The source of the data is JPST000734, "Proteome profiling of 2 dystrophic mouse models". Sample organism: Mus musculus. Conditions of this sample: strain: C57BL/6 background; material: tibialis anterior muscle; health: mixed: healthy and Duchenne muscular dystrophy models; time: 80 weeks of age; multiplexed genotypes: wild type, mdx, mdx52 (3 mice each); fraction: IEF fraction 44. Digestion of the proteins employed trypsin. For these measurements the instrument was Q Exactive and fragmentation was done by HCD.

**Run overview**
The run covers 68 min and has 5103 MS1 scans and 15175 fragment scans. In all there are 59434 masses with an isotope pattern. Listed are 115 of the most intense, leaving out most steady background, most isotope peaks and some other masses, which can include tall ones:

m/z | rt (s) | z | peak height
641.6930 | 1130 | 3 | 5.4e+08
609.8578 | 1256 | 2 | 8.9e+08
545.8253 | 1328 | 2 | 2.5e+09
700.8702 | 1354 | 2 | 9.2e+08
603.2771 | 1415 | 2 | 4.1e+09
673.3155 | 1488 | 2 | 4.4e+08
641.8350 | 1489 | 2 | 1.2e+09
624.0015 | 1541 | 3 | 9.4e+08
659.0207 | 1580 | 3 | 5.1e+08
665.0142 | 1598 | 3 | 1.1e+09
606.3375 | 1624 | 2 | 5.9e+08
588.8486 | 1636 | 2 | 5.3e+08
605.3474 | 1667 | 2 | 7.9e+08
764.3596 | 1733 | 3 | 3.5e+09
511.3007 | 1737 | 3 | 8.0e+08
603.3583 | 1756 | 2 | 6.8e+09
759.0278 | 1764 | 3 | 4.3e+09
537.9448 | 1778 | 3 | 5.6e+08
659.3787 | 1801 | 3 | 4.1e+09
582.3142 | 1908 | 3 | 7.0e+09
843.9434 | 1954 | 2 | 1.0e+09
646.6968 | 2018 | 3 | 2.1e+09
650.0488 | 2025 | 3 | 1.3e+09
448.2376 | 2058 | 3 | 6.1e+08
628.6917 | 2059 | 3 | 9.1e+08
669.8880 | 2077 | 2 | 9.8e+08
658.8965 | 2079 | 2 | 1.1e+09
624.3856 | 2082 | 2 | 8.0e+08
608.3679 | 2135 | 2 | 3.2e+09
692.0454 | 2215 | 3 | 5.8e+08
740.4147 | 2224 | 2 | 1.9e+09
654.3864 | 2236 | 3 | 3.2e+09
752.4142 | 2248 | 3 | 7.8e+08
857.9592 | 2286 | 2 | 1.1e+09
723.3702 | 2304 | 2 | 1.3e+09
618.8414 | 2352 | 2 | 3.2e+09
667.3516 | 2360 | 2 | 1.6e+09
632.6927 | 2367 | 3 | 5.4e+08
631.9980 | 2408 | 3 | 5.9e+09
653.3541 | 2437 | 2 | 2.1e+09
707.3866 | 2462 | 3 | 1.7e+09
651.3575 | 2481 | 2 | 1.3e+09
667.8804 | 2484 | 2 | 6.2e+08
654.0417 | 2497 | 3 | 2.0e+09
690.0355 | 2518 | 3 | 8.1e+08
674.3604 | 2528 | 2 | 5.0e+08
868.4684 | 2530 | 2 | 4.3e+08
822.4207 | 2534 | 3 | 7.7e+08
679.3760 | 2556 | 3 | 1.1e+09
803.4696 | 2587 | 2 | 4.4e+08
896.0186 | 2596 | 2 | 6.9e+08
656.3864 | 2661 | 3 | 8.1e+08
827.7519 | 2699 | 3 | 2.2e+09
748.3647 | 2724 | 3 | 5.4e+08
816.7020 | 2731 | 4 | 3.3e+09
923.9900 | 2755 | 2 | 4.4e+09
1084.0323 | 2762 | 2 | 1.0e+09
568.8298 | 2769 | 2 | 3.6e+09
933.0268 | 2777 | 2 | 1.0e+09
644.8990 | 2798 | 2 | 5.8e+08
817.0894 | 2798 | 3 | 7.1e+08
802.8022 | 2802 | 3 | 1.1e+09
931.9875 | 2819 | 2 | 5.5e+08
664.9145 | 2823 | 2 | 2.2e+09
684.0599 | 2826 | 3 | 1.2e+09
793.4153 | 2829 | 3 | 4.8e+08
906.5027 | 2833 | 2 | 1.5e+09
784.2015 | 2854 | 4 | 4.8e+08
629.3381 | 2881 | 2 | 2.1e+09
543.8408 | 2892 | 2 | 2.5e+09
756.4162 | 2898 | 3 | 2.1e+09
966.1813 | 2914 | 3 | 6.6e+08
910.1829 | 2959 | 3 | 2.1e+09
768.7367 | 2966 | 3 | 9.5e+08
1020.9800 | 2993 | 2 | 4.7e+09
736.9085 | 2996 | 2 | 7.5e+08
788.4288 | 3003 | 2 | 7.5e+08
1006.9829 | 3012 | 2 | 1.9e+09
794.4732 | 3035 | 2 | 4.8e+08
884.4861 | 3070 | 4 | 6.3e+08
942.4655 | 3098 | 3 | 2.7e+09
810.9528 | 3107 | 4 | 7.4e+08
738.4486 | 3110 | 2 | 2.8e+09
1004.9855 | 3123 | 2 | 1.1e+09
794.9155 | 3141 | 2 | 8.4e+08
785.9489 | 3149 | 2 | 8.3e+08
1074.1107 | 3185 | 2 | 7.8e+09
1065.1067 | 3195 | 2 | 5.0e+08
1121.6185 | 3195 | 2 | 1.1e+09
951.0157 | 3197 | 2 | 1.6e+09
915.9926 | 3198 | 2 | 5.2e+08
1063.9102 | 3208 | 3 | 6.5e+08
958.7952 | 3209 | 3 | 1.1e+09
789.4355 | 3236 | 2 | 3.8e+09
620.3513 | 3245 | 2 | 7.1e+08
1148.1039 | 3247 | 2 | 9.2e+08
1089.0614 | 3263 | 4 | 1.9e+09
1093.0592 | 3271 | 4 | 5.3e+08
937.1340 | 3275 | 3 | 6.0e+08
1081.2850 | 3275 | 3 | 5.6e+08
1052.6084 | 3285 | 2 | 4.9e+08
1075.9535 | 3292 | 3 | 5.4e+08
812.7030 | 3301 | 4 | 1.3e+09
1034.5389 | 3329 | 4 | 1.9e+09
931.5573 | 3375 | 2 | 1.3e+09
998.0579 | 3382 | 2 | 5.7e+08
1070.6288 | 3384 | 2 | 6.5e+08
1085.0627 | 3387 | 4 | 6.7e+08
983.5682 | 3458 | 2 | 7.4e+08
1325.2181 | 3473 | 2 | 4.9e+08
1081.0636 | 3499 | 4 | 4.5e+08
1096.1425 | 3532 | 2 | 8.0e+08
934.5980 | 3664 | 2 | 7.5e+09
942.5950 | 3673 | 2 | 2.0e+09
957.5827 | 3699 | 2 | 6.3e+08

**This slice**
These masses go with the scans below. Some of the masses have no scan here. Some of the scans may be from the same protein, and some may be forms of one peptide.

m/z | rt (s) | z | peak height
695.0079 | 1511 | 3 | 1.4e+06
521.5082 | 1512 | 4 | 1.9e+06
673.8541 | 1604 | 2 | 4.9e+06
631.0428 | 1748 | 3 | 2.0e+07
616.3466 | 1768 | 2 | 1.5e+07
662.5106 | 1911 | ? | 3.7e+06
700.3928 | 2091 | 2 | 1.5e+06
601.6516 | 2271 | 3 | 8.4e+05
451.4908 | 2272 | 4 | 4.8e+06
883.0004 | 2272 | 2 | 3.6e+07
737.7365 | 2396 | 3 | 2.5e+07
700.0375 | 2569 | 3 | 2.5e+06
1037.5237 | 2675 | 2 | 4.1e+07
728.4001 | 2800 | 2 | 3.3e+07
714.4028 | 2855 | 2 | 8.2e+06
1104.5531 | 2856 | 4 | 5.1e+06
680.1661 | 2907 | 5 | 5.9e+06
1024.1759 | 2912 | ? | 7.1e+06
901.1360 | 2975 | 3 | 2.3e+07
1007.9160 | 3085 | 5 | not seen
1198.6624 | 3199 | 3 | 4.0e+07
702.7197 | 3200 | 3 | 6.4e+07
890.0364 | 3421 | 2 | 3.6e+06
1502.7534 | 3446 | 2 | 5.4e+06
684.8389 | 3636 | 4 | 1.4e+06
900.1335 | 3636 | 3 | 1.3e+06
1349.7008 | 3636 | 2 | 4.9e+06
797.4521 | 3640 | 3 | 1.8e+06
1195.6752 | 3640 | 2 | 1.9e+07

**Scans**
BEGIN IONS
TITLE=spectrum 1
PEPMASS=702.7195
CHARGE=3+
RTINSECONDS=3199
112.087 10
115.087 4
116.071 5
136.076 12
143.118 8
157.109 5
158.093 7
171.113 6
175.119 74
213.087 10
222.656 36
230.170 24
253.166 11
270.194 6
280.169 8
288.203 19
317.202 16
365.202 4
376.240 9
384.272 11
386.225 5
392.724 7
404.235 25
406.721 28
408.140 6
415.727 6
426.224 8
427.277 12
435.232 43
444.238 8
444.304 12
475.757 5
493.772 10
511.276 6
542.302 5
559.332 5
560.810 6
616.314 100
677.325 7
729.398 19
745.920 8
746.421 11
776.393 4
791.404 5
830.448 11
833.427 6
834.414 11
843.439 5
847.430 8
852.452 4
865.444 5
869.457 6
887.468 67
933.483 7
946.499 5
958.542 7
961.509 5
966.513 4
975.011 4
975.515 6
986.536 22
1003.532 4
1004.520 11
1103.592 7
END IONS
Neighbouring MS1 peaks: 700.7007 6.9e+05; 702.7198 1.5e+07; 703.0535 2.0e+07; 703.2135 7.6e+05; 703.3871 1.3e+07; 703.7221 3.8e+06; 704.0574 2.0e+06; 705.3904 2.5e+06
Ion assignments:
- 112.087: imm(R-NH3)
- 136.076: imm(Y)
- 143.118: internal VA-CO
- 157.109: y1-H2O
- 158.093: y1-NH3
- 171.113: internal VA
- 175.119: y1
- 213.087: internal PD
- 222.656: y3++
- 230.170: whole tag
- 270.194: internal LR
- 280.169: y4++
- 317.202: b1
- 376.240: a2
- 386.225: b2-H2O
- 404.235: b2
- 408.140: internal YED
- 426.224: y6++
- 427.277: y3-NH3
- 444.304: y3
- 475.757: y7++
- 511.276: y8++
- 542.302: y4-NH3
- 559.332: y4
- 560.810: y9++
- 616.314: b4
- 729.398: b5
- 745.920: y13++
- 746.421: y13++ 13C
- 830.448: b6
- 833.427: y6-H2O
- 834.414: y6-NH3
- 843.439: y15-NH3++
- 869.457: b7-H2O
- 887.468: b7
- 933.483: y7-NH3
- 958.542: a8
- 966.513: b16++
- 986.536: b8
- 1003.532: y8-H2O
- 1004.520: y8-NH3
- 1103.592: y9-NH3
Suggested sequence: [TMT6plex]-SSPDLTGVVAVYEDLRR
Confidence: 99%
Next best: n/a
Protein: Target of Myb1 membrane trafficking protein (Tom1, O88746)

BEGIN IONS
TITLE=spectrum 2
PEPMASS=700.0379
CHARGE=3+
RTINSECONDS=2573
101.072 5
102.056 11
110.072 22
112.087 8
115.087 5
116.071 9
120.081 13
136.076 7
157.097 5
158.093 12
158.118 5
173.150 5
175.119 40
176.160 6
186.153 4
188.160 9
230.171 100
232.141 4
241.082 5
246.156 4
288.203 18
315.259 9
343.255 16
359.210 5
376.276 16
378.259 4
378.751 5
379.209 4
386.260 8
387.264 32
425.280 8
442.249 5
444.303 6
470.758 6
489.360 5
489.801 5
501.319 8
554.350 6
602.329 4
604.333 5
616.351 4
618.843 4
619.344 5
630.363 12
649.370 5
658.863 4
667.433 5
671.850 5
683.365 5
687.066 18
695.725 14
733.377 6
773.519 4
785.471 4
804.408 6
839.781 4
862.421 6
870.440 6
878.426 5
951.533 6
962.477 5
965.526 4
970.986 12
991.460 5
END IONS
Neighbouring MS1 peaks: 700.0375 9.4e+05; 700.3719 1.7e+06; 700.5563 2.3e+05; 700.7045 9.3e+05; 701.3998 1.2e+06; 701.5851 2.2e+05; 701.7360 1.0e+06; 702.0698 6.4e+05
Ion assignments:
- 102.056: imm(E)
- 112.087: imm(R-NH3)
- 120.081: imm(F)
- 158.093: y1-NH3
- 175.119: y1
- 230.171: whole tag
- 232.141: y2
- 315.259: a1
- 343.255: b1
- 379.209: y3
- 425.280: y5++
- 444.303: b2
- 489.801: y6++
- 604.333: b3
- 616.351: internal EEK[TMT6plex]
- 618.843: y8++
- 619.344: y8++ 13C
- 683.365: y9++
- 733.377: b4
- 862.421: b5
- 878.426: y12++
- 991.460: b6
Suggested sequence: [TMT6plex]-LTC[Carbamidomethyl]EEEEEK[TMT6plex]IFGR
Confidence: 99%
Next best: n/a
Protein: SWI/SNF-related matrix-associated actin-dependent regulator of chromatin subfamily A member 2 (Smarca2, Q6DIC0)

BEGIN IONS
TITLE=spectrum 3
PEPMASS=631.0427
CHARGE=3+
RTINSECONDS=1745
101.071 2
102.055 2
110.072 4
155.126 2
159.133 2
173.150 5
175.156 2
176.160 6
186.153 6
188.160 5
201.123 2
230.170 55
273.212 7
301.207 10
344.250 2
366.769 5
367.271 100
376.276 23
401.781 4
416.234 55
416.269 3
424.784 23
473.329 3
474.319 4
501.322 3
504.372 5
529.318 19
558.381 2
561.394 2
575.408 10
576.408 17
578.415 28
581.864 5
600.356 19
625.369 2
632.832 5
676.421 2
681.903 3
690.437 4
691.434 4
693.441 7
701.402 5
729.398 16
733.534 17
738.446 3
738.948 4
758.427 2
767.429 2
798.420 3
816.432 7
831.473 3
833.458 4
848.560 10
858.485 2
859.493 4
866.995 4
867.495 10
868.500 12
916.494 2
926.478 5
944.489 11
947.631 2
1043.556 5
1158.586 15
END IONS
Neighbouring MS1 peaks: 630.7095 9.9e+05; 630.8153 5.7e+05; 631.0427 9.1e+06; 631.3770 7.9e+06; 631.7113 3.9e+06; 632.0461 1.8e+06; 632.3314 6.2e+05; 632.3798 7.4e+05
Ion assignments: nothing assigned
Suggested sequence: no confident match

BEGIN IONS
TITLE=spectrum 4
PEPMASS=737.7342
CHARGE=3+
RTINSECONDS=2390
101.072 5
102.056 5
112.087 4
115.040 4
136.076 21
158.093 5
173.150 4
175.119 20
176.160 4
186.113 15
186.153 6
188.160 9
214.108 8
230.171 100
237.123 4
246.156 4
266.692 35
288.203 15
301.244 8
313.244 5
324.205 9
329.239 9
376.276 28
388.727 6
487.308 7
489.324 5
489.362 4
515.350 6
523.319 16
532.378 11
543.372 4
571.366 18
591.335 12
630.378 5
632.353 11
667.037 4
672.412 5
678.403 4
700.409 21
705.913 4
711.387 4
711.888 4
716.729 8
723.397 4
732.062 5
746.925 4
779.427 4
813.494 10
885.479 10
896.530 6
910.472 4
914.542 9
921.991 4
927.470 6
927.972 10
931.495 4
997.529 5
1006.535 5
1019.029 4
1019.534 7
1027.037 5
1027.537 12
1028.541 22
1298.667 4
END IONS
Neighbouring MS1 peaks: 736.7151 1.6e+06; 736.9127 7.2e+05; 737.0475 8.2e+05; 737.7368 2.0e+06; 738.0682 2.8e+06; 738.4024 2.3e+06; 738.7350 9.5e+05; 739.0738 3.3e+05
Ion assignments:
- 101.072: imm(Q)
- 102.056: imm(E)
- 112.087: imm(R-NH3)
- 136.076: imm(Y)
- 230.171: whole tag
- 266.692: y2++
- 324.205: y3++
- 376.276: y1
- 388.727: y4++
- 515.350: y2-NH3
- 532.378: y2
- 543.372: a2
- 571.366: b2
- 630.378: y3-NH3
- 672.412: a3
- 700.409: b3
- 732.062: p-NH3+++
- 813.494: b4
- 896.530: b5-H2O
- 914.542: b5
- 1006.535: y6
Suggested sequence: [TMT6plex]-IK[Succinyl]ELTYQTEEDRK[TMT6plex]
Confidence: 90%
Next best: n/a
Protein: Myosin-7 (Myh7, Q91Z83)

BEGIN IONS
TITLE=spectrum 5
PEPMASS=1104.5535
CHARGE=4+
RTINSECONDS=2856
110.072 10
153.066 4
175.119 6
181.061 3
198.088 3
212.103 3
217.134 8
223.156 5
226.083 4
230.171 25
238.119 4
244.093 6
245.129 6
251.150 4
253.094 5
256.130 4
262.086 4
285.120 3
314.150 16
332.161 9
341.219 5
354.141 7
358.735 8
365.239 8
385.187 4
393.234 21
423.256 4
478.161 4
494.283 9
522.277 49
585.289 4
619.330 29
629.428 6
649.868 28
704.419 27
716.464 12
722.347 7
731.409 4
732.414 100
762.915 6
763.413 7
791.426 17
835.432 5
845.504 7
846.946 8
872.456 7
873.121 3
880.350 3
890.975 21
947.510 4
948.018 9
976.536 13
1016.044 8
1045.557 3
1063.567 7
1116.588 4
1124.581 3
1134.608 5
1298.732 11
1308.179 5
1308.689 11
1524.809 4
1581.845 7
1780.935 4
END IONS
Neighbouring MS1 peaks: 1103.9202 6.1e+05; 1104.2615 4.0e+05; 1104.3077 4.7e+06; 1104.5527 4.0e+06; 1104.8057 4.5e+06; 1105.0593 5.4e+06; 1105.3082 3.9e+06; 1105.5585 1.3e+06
Ion assignments:
- 110.072: imm(H)
- 175.119: y1
- 212.103: internal PN
- 217.134: internal PF-CO
- 223.156: internal HI-CO
- 226.083: internal NE-H2O
- 230.171: whole tag
- 238.119: internal PTG-H2O
- 244.093: internal NE
- 245.129: internal PF
- 251.150: internal HI
- 253.094: internal DH
- 256.130: internal PTG
- 262.086: internal M[Oxidation]N
- 314.150: internal PFS-H2O
- 332.161: internal PFS
- 354.141: internal TDH
- 358.735: y4++
- 365.239: a1
- 393.234: b1
- 423.256: y5++
- 478.161: internal SM[Oxidation]NE
- 494.283: a2
- 522.277: b2
- 585.289: internal PTGITD
- 619.330: b3
- 629.428: y3
- 649.868: y9++
- 704.419: a4
- 716.464: y4
- 732.414: b4
- 762.915: y11++
- 763.413: y11++ 13C
- 791.426: y12++
- 845.504: y5
- 846.946: y13-NH3++
- 872.456: y22+++
- 890.975: y14++
- 947.510: y15++
- 948.018: y15++ 13C
- 976.536: b6
- 1016.044: y16++
- 1045.557: b7-H2O
- 1063.567: b7
- 1116.588: b8-H2O
- 1134.608: b8
- 1298.732: y9
- 1308.179: y22++
- 1308.689: y22++ 13C
- 1581.845: y12
- 1780.935: y14
Suggested sequence: [TMT6plex]-YEPIPFSASM[Oxidation]NESTPTGITDHIAQGPEPNLEESPK[TMT6plex]R via the M+1 peak
Confidence: 50%
Next best: [TMT6plex]-YEPIPFSASM[Oxidation]N[Deamidated]ESTPTGITDHIAQGPEPNLEESPK[TMT6plex]R, probability 45%
The extra dalton could be deamidation or an isotope peak.
Protein: OCIA domain-containing protein 1 (Ociad1, Q9CRD0)

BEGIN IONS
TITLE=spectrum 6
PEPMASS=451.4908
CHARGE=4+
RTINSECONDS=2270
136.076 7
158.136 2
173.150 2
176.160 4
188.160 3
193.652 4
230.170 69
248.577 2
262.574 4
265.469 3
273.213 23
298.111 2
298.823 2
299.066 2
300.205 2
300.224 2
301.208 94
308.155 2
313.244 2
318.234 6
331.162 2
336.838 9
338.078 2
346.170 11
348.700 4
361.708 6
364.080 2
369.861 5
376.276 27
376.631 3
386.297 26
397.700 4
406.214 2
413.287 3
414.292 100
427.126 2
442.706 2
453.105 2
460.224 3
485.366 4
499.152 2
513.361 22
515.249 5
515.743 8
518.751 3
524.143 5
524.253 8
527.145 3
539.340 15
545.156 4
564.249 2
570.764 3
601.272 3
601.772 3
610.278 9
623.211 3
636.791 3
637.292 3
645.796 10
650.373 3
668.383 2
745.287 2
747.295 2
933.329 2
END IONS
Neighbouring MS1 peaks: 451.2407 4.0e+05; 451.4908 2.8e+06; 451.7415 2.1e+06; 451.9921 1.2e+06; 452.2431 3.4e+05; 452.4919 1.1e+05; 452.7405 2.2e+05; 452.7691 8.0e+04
Ion assignments: nothing assigned
Suggested sequence: none found

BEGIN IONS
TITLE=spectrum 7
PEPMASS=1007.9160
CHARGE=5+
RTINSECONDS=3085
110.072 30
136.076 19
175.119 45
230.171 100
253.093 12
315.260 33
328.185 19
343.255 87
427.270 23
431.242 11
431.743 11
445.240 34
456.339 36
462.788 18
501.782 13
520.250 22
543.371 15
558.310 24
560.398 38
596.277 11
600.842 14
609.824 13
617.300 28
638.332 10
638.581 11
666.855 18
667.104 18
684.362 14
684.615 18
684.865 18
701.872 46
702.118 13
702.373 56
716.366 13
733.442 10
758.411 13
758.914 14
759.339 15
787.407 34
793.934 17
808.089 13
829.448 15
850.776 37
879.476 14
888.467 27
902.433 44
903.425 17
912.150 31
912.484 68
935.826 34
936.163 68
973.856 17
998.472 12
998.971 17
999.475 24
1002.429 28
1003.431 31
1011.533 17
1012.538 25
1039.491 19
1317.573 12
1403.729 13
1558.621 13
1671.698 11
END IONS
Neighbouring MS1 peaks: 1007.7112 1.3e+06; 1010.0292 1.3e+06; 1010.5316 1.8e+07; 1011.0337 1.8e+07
Ion assignments:
- 110.072: imm(H)
- 136.076: imm(Y)
- 175.119: y1
- 230.171: whole tag
- 427.270: b3++
- 462.788: b4++
- 520.250: y9++
- 596.277: y15+++
- 600.842: b6++
- 617.300: y5
- 701.872: b8++
- 702.373: b8++ 13C
- 716.366: y6
- 758.411: b9++
- 758.914: b9++ 13C
- 787.407: y7
- 793.934: b10++
- 808.089: b17+++
- 829.448: b11++
- 850.776: b18+++
- 888.467: b19+++
- 902.433: y8
- 912.150: b20+++
- 912.484: b20+++ 13C
- 935.826: b21+++
- 936.163: b21+++ 13C
- 1039.491: y9
- 1317.573: y11
Suggested sequence: [TMT6plex]-K[TMT6plex]HEAFESDLAAHQDRVEQIAAIAQELNELDYHDAVNVNDR via the M+3 peak
Confidence: 85%
Next best: [TMT6plex]-K[TMT6plex]HEAFESDLAAHQ[Deamidated]DRVEQIAAIAQELNELDYHDAVNVNDR via the M+2 peak, probability 5%; [TMT6plex]-K[TMT6plex]HEAFESDLAAHQDRVEQ[Deamidated]IAAIAQELNELDYHDAVNVNDR via the M+2 peak, probability 5%
The extra dalton could be deamidation or an isotope peak.
Protein: Alpha-actinin-2 (Actn2, Q9JI91)

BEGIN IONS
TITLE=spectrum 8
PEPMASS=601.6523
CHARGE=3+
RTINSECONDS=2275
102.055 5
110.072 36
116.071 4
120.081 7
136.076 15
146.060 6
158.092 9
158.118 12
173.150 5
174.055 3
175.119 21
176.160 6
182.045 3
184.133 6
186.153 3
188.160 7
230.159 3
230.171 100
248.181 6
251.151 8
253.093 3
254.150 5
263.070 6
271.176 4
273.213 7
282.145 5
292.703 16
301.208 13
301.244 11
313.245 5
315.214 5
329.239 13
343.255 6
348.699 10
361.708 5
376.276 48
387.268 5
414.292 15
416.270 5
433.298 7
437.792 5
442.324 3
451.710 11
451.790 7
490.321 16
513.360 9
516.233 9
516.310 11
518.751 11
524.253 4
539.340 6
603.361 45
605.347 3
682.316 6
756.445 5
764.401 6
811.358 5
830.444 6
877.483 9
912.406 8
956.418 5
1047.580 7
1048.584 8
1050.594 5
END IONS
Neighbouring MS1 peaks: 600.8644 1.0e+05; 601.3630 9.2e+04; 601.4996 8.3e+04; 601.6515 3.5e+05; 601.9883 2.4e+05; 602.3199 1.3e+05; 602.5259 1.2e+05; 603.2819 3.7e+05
Ion assignments:
- 136.076: imm(Y)
- 230.171: whole tag
- 273.213: a1
- 301.208: b1
- 376.276: y1
- 414.292: b2
- 451.710: y5-NH3++
- 513.360: b3
- 524.253: y6++
- 539.340: y2
- 756.445: b6
Suggested sequence: [TMT6plex]-AIVAGDQNVEYK[TMT6plex], carrying a calcium ion in place of two protons (+37.947 Da) at an undetermined site
Confidence: 90%
Next best: n/a
Protein: Four and a half LIM domains protein 1 (Fhl1, P97447)

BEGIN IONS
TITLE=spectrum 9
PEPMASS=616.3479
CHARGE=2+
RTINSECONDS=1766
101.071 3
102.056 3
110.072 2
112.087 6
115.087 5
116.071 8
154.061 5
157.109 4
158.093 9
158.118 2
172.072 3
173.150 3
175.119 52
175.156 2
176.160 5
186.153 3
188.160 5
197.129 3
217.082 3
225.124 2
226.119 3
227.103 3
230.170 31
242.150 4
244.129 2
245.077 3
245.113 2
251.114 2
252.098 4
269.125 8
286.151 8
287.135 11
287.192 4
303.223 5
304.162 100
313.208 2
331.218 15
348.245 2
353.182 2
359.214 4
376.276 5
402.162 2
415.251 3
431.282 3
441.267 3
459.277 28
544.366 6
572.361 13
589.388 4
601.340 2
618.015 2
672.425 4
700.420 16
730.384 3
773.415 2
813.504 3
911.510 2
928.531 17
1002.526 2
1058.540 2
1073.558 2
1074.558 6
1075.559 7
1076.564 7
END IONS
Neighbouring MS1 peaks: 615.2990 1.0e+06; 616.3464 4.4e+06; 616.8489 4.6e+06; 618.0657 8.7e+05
Ion assignments:
- 101.071: imm(Q)
- 102.056: imm(E)
- 112.087: imm(R-NH3)
- 157.109: y1-H2O
- 158.093: y1-NH3
- 175.119: y1
- 217.082: internal DE-CO
- 230.170: whole tag
- 242.150: internal QL
- 245.077: internal DE
- 286.151: y2-H2O
- 287.135: y2-NH3
- 303.223: a1
- 304.162: y2
- 331.218: b1
- 402.162: y3-NH3
- 431.282: a2
- 441.267: b2-H2O
- 459.277: b2
- 544.366: a3
- 572.361: b3
- 672.425: a4
- 700.420: b4
- 773.415: y6
- 813.504: b5
- 911.510: b6-NH3
- 928.531: b6
Suggested sequence: [TMT6plex]-TQLQLDER
Confidence: 99%
Next best: n/a
Protein: Tricarboxylate transport protein, mitochondrial (Slc25a1, Q8JZU2)

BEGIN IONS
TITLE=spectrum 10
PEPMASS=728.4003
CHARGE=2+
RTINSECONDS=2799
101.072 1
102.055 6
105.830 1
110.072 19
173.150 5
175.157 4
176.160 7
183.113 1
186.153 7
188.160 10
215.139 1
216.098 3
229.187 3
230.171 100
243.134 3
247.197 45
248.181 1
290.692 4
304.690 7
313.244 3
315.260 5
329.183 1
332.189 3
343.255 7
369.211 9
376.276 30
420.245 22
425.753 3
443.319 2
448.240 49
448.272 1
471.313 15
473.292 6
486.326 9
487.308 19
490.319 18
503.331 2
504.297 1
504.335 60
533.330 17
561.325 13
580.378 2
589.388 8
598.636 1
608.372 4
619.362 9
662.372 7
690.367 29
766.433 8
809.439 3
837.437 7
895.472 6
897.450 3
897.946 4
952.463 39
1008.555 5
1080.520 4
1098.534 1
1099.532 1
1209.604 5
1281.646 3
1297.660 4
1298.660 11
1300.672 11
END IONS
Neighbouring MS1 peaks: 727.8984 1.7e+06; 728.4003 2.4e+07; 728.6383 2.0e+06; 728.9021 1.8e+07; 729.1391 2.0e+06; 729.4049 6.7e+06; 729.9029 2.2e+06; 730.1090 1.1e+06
Ion assignments:
- 101.072: imm(Q)
- 102.055: imm(E)
- 215.139: internal LE-CO
- 230.171: whole tag
- 243.134: internal LE
- 376.276: y1
- 420.245: a1
- 448.240: b1
- 486.326: y2-H2O
- 487.308: y2-NH3
- 504.335: y2
- 533.330: a2
- 561.325: b2
- 619.362: y3
- 662.372: a3
- 690.367: b3
- 766.433: y4
- 809.439: a4
- 837.437: b4
- 895.472: y5
- 952.463: b5
- 1008.555: y6
- 1080.520: b6
Suggested sequence: [TMT6plex]-W[Dioxidation]LEFDQK[TMT6plex]
Confidence: 90%
Next best: n/a
Protein: Kelch-like protein 31 (Klhl31, Q8BWA5)

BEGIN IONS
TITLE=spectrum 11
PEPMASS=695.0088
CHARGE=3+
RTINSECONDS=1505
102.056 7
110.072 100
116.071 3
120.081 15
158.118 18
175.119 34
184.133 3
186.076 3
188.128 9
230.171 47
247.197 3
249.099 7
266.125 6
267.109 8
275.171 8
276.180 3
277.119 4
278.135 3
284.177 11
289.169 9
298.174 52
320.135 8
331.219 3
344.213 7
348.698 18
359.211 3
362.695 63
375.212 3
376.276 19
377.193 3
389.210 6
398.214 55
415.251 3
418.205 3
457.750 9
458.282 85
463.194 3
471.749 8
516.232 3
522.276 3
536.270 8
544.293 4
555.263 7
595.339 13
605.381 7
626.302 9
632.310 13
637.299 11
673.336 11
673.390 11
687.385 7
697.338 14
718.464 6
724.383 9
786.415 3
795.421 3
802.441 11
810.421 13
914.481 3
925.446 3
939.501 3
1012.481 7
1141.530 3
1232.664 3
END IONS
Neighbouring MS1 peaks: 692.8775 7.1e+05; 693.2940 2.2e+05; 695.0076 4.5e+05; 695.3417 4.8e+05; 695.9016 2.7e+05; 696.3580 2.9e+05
Ion assignments:
- 102.056: imm(E)
- 110.072: imm(H)
- 120.081: imm(F)
- 175.119: y1
- 230.171: whole tag
- 249.099: internal HE-H2O
- 266.125: internal HQ
- 267.109: internal HE
- 277.119: internal FE
- 278.135: y4++
- 289.169: b2-H2O++
- 298.174: b2++
- 362.695: b3++
- 389.210: b4-H2O++
- 398.214: b4++
- 418.205: y3
- 458.282: b1
- 471.749: b5++
- 536.270: b6++
- 555.263: y4
- 595.339: b2
- 626.302: y5
- 637.299: b8++
- 697.338: y6
- 724.383: b3
- 795.421: b4
- 810.421: y7
- 925.446: y8
- 1012.481: y9
- 1141.530: y10
Suggested sequence: [TMT6plex]-K[Succinyl]HEAFESDLAAHQDR
Confidence: 90%
Next best: n/a
Protein: Alpha-actinin-2 (Actn2, Q9JI91) (or a close relative)

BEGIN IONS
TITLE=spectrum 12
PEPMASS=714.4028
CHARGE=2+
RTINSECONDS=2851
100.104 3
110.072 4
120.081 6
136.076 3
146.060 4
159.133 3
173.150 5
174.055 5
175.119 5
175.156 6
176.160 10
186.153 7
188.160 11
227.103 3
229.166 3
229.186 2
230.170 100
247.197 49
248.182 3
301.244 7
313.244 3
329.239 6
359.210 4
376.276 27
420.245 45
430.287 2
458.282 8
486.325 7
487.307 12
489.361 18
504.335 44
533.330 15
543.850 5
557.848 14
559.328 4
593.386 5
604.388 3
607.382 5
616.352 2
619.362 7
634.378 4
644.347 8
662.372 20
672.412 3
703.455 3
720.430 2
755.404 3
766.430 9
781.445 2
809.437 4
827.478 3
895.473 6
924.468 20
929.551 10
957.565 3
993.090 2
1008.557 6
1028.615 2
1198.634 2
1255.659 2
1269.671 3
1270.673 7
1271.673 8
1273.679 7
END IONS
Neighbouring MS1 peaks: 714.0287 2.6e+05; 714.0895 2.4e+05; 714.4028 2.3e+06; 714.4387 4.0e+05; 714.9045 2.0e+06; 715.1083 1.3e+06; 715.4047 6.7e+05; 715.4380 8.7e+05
Against scan 10, the neutral mass is about 28.00 Da lighter. Shared peaks include scan 10's y1, y2, y3, y4, y5 and y6. Shifted by that mass: that scan's b1 to 420.245, b2 to 533.330, b3 to 662.372, b4 to 809.437, b5 to 924.468.
Ion assignments:
- 120.081: imm(F)
- 230.170: whole tag
- 376.276: y1
- 420.245: b1
- 486.325: y2-H2O
- 487.307: y2-NH3
- 504.335: y2
- 533.330: b2
- 619.362: y3
- 634.378: a3
- 662.372: b3
- 766.430: y4
- 781.445: a4
- 809.437: b4
- 895.473: y5
- 924.468: b5
- 1008.557: y6
Suggested sequence: [TMT6plex]-W[Trp->Kynurenin]LEFDQK[TMT6plex]
Confidence: 90%
Next best: n/a
Protein: Kelch-like protein 31 (Klhl31, Q8BWA5)

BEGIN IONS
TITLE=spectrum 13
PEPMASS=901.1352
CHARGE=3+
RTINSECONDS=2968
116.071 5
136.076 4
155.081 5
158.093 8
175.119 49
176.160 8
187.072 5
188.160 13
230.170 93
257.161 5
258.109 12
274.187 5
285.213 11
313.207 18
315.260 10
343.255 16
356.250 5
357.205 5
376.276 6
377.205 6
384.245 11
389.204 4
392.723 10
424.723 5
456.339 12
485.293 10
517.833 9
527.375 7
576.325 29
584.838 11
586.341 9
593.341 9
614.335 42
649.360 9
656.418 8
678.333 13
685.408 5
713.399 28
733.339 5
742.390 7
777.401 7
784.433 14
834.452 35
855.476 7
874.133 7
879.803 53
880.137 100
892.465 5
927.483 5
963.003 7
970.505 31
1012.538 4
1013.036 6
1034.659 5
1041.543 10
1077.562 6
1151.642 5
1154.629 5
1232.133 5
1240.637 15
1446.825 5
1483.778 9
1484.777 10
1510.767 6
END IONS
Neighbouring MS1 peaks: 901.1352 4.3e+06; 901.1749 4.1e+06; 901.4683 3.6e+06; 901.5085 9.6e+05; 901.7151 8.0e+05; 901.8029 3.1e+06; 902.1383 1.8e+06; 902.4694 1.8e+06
Ion assignments:
- 136.076: imm(Y)
- 158.093: y1-NH3
- 175.119: y1
- 230.170: whole tag
- 257.161: y2-NH3
- 258.109: internal AAD
- 274.187: y2
- 377.205: b1
- 384.245: b2-CH4SO
- 485.293: b3-CH4SO
- 584.838: y7++
- 593.341: y5
- 614.335: b4-CH4SO
- 649.360: y8++
- 678.333: b4
- 713.399: b5-CH4SO
- 742.390: y10++
- 777.401: b5
- 834.452: y12++
- 855.476: b7-CH4SO
- 879.803: p-CH4SO+++
- 880.137: p-CH4SO+++ 13C
- 927.483: y14++
- 963.003: y15++
- 970.505: b8-CH4SO
- 1012.538: y16++
- 1013.036: y16++ 13C
- 1041.543: b9-CH4SO
- 1151.642: y7-NH3
- 1154.629: b10-CH4SO
- 1483.778: y10
- 1484.777: y10 13C
Suggested sequence: [TMT6plex]-M[Oxidation]ATEVAADALGEEW[Dioxidation]K[TMT6plex]GYVVR
Confidence: 90%
Next best: n/a
Protein: Small ribosomal subunit protein eS6 (Rps6, P62754)

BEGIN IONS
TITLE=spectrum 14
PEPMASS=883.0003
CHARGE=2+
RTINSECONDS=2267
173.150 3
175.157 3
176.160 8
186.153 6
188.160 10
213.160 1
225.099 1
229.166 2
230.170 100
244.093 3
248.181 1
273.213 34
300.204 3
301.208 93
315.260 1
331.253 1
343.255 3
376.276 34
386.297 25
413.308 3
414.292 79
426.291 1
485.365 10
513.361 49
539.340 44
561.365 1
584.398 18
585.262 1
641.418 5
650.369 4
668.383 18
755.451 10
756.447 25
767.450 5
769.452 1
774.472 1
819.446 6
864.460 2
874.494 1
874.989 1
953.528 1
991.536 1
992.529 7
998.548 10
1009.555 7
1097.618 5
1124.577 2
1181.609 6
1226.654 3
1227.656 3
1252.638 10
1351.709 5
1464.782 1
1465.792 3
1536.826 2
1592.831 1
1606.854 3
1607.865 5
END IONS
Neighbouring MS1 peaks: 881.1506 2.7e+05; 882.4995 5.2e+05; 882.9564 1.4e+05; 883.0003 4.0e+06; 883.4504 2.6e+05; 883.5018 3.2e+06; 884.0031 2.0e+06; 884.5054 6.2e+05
Compared with scan 8, this peptide measures about 37.95 Da lighter. The peaks in common include scan 8's b1, b2, b3, b6, y1 and y2.
Ion assignments:
- 213.160: internal IV
- 230.170: whole tag
- 244.093: internal DQ
- 273.213: a1
- 301.208: b1
- 376.276: y1
- 386.297: a2
- 414.292: b2
- 485.365: a3
- 513.361: b3
- 539.340: y2
- 584.398: b4
- 641.418: b5
- 650.369: y3-H2O
- 668.383: y3
- 756.447: b6
- 767.450: y4
- 864.460: y5-NH3
- 874.494: p-NH3++
- 874.989: p-NH3++ 13C
- 991.536: y6-H2O
- 992.529: y6-NH3
- 998.548: b8
- 1009.555: y6
- 1097.618: b9
- 1124.577: y7
- 1181.609: y8
- 1226.654: b10
- 1227.656: b10 13C
- 1252.638: y9
- 1351.709: y10
- 1464.782: y11
Suggested sequence: [TMT6plex]-AIVAGDQNVEYK[TMT6plex]
Confidence: 99%
Next best: n/a
Protein: Four and a half LIM domains protein 1 (Fhl1, P97447)

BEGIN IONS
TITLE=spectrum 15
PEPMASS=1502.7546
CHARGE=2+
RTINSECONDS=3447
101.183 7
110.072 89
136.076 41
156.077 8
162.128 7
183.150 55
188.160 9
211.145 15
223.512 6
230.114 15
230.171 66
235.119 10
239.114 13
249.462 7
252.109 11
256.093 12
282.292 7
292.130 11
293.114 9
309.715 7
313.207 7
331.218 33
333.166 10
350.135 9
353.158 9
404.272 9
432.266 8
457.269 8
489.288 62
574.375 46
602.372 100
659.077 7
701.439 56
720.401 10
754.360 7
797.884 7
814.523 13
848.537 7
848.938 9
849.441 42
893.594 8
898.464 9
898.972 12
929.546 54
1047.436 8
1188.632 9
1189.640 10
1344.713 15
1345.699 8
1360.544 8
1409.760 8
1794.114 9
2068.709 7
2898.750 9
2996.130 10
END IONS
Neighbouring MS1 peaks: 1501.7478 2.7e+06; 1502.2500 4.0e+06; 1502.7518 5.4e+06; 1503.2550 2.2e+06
Ion assignments: nothing assigned
Suggested sequence: unknown

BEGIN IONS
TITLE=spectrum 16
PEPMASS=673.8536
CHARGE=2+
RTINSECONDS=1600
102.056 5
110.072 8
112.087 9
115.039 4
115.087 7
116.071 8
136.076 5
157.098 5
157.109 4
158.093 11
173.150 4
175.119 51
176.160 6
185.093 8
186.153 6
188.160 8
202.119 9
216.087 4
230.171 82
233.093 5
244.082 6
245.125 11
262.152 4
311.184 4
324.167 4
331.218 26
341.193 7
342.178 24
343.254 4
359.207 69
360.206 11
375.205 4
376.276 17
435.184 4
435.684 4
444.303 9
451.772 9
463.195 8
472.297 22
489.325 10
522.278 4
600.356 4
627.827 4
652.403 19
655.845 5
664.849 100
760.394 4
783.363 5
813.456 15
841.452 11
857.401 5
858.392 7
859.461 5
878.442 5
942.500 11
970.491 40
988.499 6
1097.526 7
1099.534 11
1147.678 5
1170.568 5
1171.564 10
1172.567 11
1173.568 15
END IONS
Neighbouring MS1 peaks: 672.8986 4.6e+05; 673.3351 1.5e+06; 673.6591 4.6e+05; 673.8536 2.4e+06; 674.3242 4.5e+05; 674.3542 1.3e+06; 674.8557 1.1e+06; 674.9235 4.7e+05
Ion assignments: nothing assigned
Suggested sequence: no reliable match

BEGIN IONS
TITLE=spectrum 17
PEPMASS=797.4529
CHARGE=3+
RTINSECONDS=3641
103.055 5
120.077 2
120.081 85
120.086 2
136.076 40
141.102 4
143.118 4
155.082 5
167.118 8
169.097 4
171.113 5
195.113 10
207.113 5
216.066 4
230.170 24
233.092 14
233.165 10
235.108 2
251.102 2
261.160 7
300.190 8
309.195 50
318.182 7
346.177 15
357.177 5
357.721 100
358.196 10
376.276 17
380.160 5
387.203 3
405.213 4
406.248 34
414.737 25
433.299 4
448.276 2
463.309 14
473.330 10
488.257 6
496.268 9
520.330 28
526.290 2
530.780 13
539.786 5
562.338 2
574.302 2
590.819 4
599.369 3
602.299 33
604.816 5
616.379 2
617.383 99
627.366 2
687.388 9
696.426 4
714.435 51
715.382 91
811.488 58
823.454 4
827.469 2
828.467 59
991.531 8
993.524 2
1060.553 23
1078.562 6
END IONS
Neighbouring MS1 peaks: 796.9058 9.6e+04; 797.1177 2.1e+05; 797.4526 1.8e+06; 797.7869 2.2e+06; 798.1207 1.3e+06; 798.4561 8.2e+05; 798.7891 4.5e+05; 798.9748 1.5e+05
Ion assignments:
- 120.081: imm(F)
- 136.076: imm(Y)
- 141.102: internal AP-CO
- 143.118: internal LG-CO
- 155.082: internal PG
- 167.118: internal PP-CO
- 169.097: internal AP
- 171.113: internal LG
- 195.113: internal PP
- 207.113: internal SF-CO
- 230.170: whole tag
- 233.092: internal YS-H2O
- 233.165: internal FL-CO
- 235.108: internal SF
- 251.102: internal YS
- 261.160: internal FL
- 300.190: y4-H2O++
- 309.195: y4++
- 318.182: internal FLG
- 357.177: internal ENI
- 357.721: y5++
- 376.276: y1
- 405.213: internal SFLG
- 406.248: y6++
- 463.309: y2
- 488.257: b2
- 520.330: y3
- 574.302: a3
- 599.369: y4-H2O
- 602.299: b3
- 617.383: y4
- 687.388: a4
- 696.426: y5-H2O
- 714.435: y5
- 715.382: b4
- 811.488: y6
- 828.467: b5
- 991.531: b6
- 1060.553: b7-H2O
- 1078.562: b7
Suggested sequence: [TMT6plex]-EENIIYSFLGLAPPPGSK[TMT6plex]
Confidence: 99%
Next best: n/a
Protein: SH3 domain-binding glutamic acid-rich protein (Sh3bgr, Q9WUZ7)

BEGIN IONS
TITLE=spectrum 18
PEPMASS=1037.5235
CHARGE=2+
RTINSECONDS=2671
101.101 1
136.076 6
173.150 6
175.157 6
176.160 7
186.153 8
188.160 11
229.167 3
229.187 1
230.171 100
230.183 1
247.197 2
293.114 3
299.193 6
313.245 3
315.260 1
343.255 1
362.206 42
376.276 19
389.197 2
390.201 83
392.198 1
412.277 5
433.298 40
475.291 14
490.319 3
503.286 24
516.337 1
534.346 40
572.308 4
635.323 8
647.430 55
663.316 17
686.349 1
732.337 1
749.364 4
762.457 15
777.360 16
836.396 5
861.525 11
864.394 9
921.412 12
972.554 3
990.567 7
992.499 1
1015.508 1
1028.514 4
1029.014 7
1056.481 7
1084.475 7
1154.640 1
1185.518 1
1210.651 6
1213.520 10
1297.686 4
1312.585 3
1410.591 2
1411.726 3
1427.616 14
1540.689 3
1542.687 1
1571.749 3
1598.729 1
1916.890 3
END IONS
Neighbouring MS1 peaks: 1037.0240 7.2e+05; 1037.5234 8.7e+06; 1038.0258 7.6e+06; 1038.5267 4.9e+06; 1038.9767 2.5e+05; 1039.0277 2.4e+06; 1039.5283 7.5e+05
Ion assignments:
- 136.076: imm(Y)
- 230.171: whole tag
- 293.114: internal YE
- 362.206: a1
- 376.276: y1
- 390.201: b1
- 433.298: y2
- 475.291: a2
- 503.286: b2
- 516.337: y3-H2O
- 534.346: y3
- 635.323: a3
- 647.430: y4
- 663.316: b3
- 749.364: a4
- 762.457: y5
- 777.360: b4
- 836.396: a5
- 861.525: y6
- 864.394: b5
- 921.412: b6
- 972.554: y7-H2O
- 990.567: y7
- 1028.514: p-H2O++
- 1029.014: p-NH3++
- 1056.481: a7
- 1084.475: b7
- 1185.518: a8
- 1210.651: y9
- 1213.520: b8
- 1297.686: y10
- 1312.585: b9
- 1410.591: b10-NH3
- 1411.726: y11
- 1427.616: b10
- 1540.689: b11
- 1571.749: y12
Suggested sequence: [TMT6plex]-C[Carbamidomethyl]IC[Carbamidomethyl]NSGYEVDITGK[TMT6plex]
Confidence: 99%
Next best: n/a
Protein: Fibrillin-1 (Fbn1, Q61554)

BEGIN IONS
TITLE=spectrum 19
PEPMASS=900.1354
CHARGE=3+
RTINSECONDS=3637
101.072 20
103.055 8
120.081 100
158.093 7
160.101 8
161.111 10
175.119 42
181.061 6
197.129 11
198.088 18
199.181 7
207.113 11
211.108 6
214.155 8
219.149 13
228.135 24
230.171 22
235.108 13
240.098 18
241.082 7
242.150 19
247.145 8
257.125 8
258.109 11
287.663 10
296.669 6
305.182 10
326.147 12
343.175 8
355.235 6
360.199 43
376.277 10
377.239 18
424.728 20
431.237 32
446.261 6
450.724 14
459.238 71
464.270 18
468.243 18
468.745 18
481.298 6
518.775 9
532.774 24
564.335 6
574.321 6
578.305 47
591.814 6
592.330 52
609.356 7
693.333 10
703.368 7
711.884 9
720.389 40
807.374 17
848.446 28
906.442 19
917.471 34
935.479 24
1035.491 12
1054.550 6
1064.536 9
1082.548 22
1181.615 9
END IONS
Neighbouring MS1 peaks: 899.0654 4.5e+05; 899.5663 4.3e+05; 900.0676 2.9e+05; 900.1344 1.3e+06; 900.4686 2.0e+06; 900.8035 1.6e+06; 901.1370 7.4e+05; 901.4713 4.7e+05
Ion assignments:
- 101.072: imm(Q)
- 120.081: imm(F)
- 158.093: y1-NH3
- 175.119: y1
- 207.113: internal SF-CO
- 214.155: internal QL-CO
- 219.149: internal FV-CO
- 228.135: internal VQ
- 230.171: whole tag
- 235.108: internal SF
- 240.098: internal QE-H2O
- 242.150: internal QL
- 247.145: internal FV
- 257.125: internal QQ
- 258.109: internal QE
- 343.175: y3-NH3
- 355.235: internal QLL
- 360.199: y3
- 377.239: b1
- 431.237: y4
- 446.261: b2-H2O
- 464.270: b2
- 564.335: a3
- 574.321: b3-H2O
- 578.305: y5
- 592.330: b3
- 693.333: y6
- 703.368: b4-NH3
- 720.389: b4
- 807.374: y7
- 848.446: b5
- 906.442: y8
- 917.471: b6-H2O
- 935.479: b6
- 1035.491: y9
- 1054.550: a7
- 1064.536: b7-H2O
- 1082.548: b7
- 1181.615: b8
Suggested sequence: [TMT6plex]-FSQQQSFVQLLQEVNDFAGQR
Confidence: 99%
Next best: n/a
Protein: Cdc42-interacting protein 4 (Trip10, Q8CJ53)

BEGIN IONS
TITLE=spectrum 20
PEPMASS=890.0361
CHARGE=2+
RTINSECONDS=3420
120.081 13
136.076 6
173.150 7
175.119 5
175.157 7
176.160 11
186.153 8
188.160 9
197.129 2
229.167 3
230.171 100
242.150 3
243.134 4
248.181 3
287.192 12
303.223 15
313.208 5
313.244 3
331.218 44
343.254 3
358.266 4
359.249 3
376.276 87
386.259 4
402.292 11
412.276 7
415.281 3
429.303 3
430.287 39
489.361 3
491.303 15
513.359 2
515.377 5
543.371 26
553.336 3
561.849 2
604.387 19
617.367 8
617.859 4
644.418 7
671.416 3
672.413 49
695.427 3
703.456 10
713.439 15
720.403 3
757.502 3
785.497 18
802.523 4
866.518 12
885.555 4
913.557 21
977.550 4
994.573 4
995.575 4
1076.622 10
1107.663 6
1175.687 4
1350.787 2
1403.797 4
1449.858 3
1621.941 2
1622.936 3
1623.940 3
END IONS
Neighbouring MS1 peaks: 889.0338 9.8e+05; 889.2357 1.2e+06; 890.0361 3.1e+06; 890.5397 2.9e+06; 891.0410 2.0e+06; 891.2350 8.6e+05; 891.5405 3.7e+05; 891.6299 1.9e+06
Ion assignments:
- 136.076: imm(Y)
- 230.171: whole tag
- 242.150: internal LQ
- 243.134: internal LE
- 303.223: a1
- 331.218: b1
- 358.266: y1-H2O
- 359.249: y1-NH3
- 376.276: y1
- 402.292: a2
- 412.276: b2-H2O
- 430.287: b2
- 491.303: y2
- 515.377: a3
- 543.371: b3
- 604.387: y3
- 644.418: a4
- 672.413: b4
- 703.456: y4
- 757.502: a5
- 785.497: b5
- 866.518: y5
- 885.555: a6
- 913.557: b6
- 977.550: y6-NH3
- 994.573: y6
- 995.575: y6 13C
- 1076.622: b7
- 1107.663: y7
- 1175.687: b8
- 1403.797: b10
Suggested sequence: [TMT6plex]-TVLELQYVLDK[TMT6plex]
Confidence: 99%
Next best: n/a
Protein: Caprin-1 (Caprin1, Q60865)

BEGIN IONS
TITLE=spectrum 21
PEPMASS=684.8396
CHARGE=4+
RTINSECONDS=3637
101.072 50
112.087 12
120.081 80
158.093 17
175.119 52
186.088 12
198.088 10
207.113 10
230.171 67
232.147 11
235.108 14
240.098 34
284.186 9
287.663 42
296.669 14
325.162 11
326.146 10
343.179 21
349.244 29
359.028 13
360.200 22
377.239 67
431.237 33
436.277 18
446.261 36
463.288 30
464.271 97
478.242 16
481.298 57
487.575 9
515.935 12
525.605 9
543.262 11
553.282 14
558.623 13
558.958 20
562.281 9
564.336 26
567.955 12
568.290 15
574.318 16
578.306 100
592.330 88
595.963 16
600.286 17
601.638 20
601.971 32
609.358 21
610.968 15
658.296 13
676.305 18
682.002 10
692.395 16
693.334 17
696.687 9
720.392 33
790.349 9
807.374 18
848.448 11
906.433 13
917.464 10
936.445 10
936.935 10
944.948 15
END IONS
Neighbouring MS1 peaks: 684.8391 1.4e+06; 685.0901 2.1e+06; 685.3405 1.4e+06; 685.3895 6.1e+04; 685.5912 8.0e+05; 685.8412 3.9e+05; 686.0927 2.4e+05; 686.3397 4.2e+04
Relative to scan 19, the neutral mass is about 37.94 Da heavier. Shared peaks include that scan's b4, b5, y1, y3, y4, y5, y6 and y7.
Ion assignments:
- 101.072: imm(Q)
- 112.087: imm(R-NH3)
- 120.081: imm(F)
- 158.093: y1-NH3
- 175.119: y1
- 186.088: internal GQ
- 207.113: internal SF-CO
- 230.171: whole tag
- 235.108: internal SF
- 349.244: a1
- 360.200: y3
- 377.239: b1
- 431.237: y4
- 436.277: a2
- 446.261: b2-H2O
- 464.271: b2
- 564.336: a3
- 574.318: b3-H2O
- 578.306: y5
- 592.330: b3
- 676.305: y6-NH3
- 692.395: a4
- 693.334: y6
- 720.392: b4
- 790.349: y7-NH3
- 807.374: y7
- 848.448: b5
- 917.464: b6-H2O
- 944.948: y16++
Suggested sequence: [TMT6plex]-FSQQQSFVQLLQEVNDFAGQR and a calcium ion in place of two protons (+37.947 Da), position not fixed by the fragments
Confidence: 90%
Next best: n/a
Protein: Cdc42-interacting protein 4 (Trip10, Q8CJ53)

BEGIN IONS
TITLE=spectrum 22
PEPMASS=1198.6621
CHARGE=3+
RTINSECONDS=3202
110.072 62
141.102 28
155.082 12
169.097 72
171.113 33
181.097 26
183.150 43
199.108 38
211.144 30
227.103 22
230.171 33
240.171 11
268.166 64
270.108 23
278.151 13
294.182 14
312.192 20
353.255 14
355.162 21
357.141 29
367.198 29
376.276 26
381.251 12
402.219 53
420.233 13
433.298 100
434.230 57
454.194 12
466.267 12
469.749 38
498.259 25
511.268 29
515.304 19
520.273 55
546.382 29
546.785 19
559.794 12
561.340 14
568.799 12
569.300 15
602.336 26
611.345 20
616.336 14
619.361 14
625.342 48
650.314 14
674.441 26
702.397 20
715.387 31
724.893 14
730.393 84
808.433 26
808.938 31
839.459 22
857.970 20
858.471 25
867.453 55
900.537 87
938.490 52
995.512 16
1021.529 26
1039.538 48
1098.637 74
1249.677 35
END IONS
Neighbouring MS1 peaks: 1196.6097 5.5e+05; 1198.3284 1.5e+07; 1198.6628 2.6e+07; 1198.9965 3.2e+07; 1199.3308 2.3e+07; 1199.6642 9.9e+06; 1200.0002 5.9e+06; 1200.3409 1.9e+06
Ion assignments:
- 110.072: imm(H)
- 141.102: internal PA-CO
- 155.082: internal PG
- 169.097: internal PA
- 171.113: internal AV
- 181.097: internal TP-H2O
- 183.150: internal PL-CO
- 199.108: internal TP
- 211.144: internal PL
- 227.103: internal PE
- 230.171: whole tag
- 268.166: internal PAV
- 270.108: internal PGD
- 294.182: internal TPL-H2O
- 312.192: internal TPL
- 355.162: internal PEQ
- 357.141: internal PGDS
- 367.198: internal PTPA
- 376.276: y1
- 381.251: internal PAVL
- 402.219: b2
- 433.298: y2
- 434.230: b6++
- 454.194: internal PGDSP
- 466.267: internal PTPAV
- 469.749: b7++
- 511.268: b8-H2O++
- 515.304: b3
- 520.273: b8++
- 546.382: y3
- 559.794: b9-H2O++
- 568.799: b9++
- 569.300: b9++ 13C
- 602.336: b4
- 616.336: b10-H2O++
- 625.342: b10++
- 674.441: y4
- 702.397: a5
- 715.387: b12-H2O++
- 730.393: b5
- 808.433: b14++
- 808.938: b14++ 13C
- 839.459: a6
- 857.970: b15++
- 858.471: b15++ 13C
- 867.453: b6
- 900.537: y6
- 938.490: b7
- 1021.529: b8-H2O
- 1039.538: b8
- 1098.637: y8
- 1249.677: b10
Suggested sequence: [TMT6plex]-GDLSQHATPLPTPAVLPGDSPITPTPEQIGK[TMT6plex] via the M+1 peak
Confidence: 99%
Next best: n/a
Protein: Target of Myb1 membrane trafficking protein (Tom1, O88746)

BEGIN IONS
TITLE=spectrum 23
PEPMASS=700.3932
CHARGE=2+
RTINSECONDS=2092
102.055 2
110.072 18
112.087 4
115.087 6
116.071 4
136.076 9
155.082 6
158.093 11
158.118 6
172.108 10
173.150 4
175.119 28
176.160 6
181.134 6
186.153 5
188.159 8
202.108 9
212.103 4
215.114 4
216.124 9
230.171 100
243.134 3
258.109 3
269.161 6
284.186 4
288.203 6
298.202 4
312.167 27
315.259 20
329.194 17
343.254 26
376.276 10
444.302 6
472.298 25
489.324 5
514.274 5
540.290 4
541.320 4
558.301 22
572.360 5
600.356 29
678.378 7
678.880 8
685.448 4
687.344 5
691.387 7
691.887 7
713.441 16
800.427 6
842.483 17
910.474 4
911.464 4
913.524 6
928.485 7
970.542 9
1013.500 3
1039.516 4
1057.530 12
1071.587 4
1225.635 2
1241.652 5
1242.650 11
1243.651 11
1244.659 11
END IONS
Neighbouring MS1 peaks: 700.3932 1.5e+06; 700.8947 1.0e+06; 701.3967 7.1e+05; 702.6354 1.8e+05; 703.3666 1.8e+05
Ion assignments:
- 102.055: imm(E)
- 112.087: imm(R-NH3)
- 155.082: internal PG
- 158.093: y1-NH3
- 175.119: y1
- 215.114: y2-NH3
- 230.171: whole tag
- 243.134: internal IE
- 258.109: internal EQ
- 312.167: y3-NH3
- 315.259: a1
- 329.194: y3
- 343.254: b1
- 444.302: a2
- 472.298: b2
- 540.290: y6-H2O
- 558.301: y6
- 572.360: a3
- 600.356: b3
- 685.448: a4
- 687.344: y7
- 691.387: p-H2O++
- 691.887: p-H2O++ 13C
- 713.441: b4
- 800.427: y8
- 842.483: b5
- 910.474: y9-H2O
- 911.464: y9-NH3
- 913.524: b6
- 928.485: y9
- 970.542: b7
- 1039.516: y10-H2O
- 1057.530: y10
- 1071.587: b8
Suggested sequence: [TMT6plex]-IEQIEAGTPGR
Confidence: 99%
Next best: n/a
Protein: Thioredoxin reductase 1, cytoplasmic (Txnrd1, Q9JMH6)

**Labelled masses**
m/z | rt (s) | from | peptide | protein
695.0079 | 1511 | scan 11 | [TMT6plex]-K[Succinyl]HEAFESDLAAHQDR | Actn2 (or a close relative)
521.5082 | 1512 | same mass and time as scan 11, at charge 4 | [TMT6plex]-K[Succinyl]HEAFESDLAAHQDR | Actn2 (or a close relative)
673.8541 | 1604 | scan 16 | unknown | -
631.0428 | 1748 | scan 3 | unknown | -
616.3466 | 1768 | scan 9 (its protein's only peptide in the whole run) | [TMT6plex]-TQLQLDER | Slc25a1 (rests on one peptide)
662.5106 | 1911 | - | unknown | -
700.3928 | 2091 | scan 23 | [TMT6plex]-IEQIEAGTPGR | Txnrd1
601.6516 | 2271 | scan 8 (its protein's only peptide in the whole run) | [TMT6plex]-AIVAGDQNVEYK[TMT6plex], carrying a calcium ion in place of two protons (+37.947 Da) at an undetermined site | Fhl1 (rests on one peptide)
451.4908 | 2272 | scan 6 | unknown | -
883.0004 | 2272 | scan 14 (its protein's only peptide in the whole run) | [TMT6plex]-AIVAGDQNVEYK[TMT6plex] | Fhl1 (rests on one peptide)
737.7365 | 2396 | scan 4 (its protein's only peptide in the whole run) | [TMT6plex]-IK[Succinyl]ELTYQTEEDRK[TMT6plex] | Myh7 (rests on one peptide)
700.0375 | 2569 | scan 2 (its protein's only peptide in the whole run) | [TMT6plex]-LTC[Carbamidomethyl]EEEEEK[TMT6plex]IFGR | Smarca2 (rests on one peptide)
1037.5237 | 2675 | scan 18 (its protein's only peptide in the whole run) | [TMT6plex]-C[Carbamidomethyl]IC[Carbamidomethyl]NSGYEVDITGK[TMT6plex] | Fbn1 (rests on one peptide)
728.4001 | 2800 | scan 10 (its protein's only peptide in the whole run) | [TMT6plex]-W[Dioxidation]LEFDQK[TMT6plex] | Klhl31 (rests on one peptide)
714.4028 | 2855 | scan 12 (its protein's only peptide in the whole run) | [TMT6plex]-W[Trp->Kynurenin]LEFDQK[TMT6plex] | Klhl31 (rests on one peptide)
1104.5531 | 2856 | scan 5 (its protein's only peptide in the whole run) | [TMT6plex]-YEPIPFSASM[Oxidation]NESTPTGITDHIAQGPEPNLEESPK[TMT6plex]R via the M+1 peak (uncertain) | Ociad1 (rests on one peptide)
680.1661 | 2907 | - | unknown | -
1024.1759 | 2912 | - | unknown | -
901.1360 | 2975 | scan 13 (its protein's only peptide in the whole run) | [TMT6plex]-M[Oxidation]ATEVAADALGEEW[Dioxidation]K[TMT6plex]GYVVR | Rps6 (rests on one peptide)
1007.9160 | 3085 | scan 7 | [TMT6plex]-K[TMT6plex]HEAFESDLAAHQDRVEQIAAIAQELNELDYHDAVNVNDR via the M+3 peak | Actn2
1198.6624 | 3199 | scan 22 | [TMT6plex]-GDLSQHATPLPTPAVLPGDSPITPTPEQIGK[TMT6plex] via the M+1 peak | Tom1
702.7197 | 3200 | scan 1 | [TMT6plex]-SSPDLTGVVAVYEDLRR | Tom1
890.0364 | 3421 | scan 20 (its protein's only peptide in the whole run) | [TMT6plex]-TVLELQYVLDK[TMT6plex] | Caprin1 (rests on one peptide)
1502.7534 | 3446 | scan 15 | unknown | -
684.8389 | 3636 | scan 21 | [TMT6plex]-FSQQQSFVQLLQEVNDFAGQR with a calcium ion in place of two protons (+37.947 Da) (unlocalised) | Trip10
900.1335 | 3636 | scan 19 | [TMT6plex]-FSQQQSFVQLLQEVNDFAGQR | Trip10
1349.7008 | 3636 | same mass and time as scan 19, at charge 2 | [TMT6plex]-FSQQQSFVQLLQEVNDFAGQR | Trip10
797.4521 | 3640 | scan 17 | [TMT6plex]-EENIIYSFLGLAPPPGSK[TMT6plex] | Sh3bgr
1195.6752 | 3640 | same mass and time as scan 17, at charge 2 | [TMT6plex]-EENIIYSFLGLAPPPGSK[TMT6plex] | Sh3bgr

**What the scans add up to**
- Scans 1 and 22: 2 peptides of Target of Myb1 membrane trafficking protein (Tom1, O88746). These scans cover residues 130-146 and 189-219 of its 492 residues.
- Scans 7 and 11: 2 peptides of Alpha-actinin-2 (Actn2, Q9JI91). These scans cover residues 443-482 of its 894 residues. 1 of the peptides could also come from a close relative.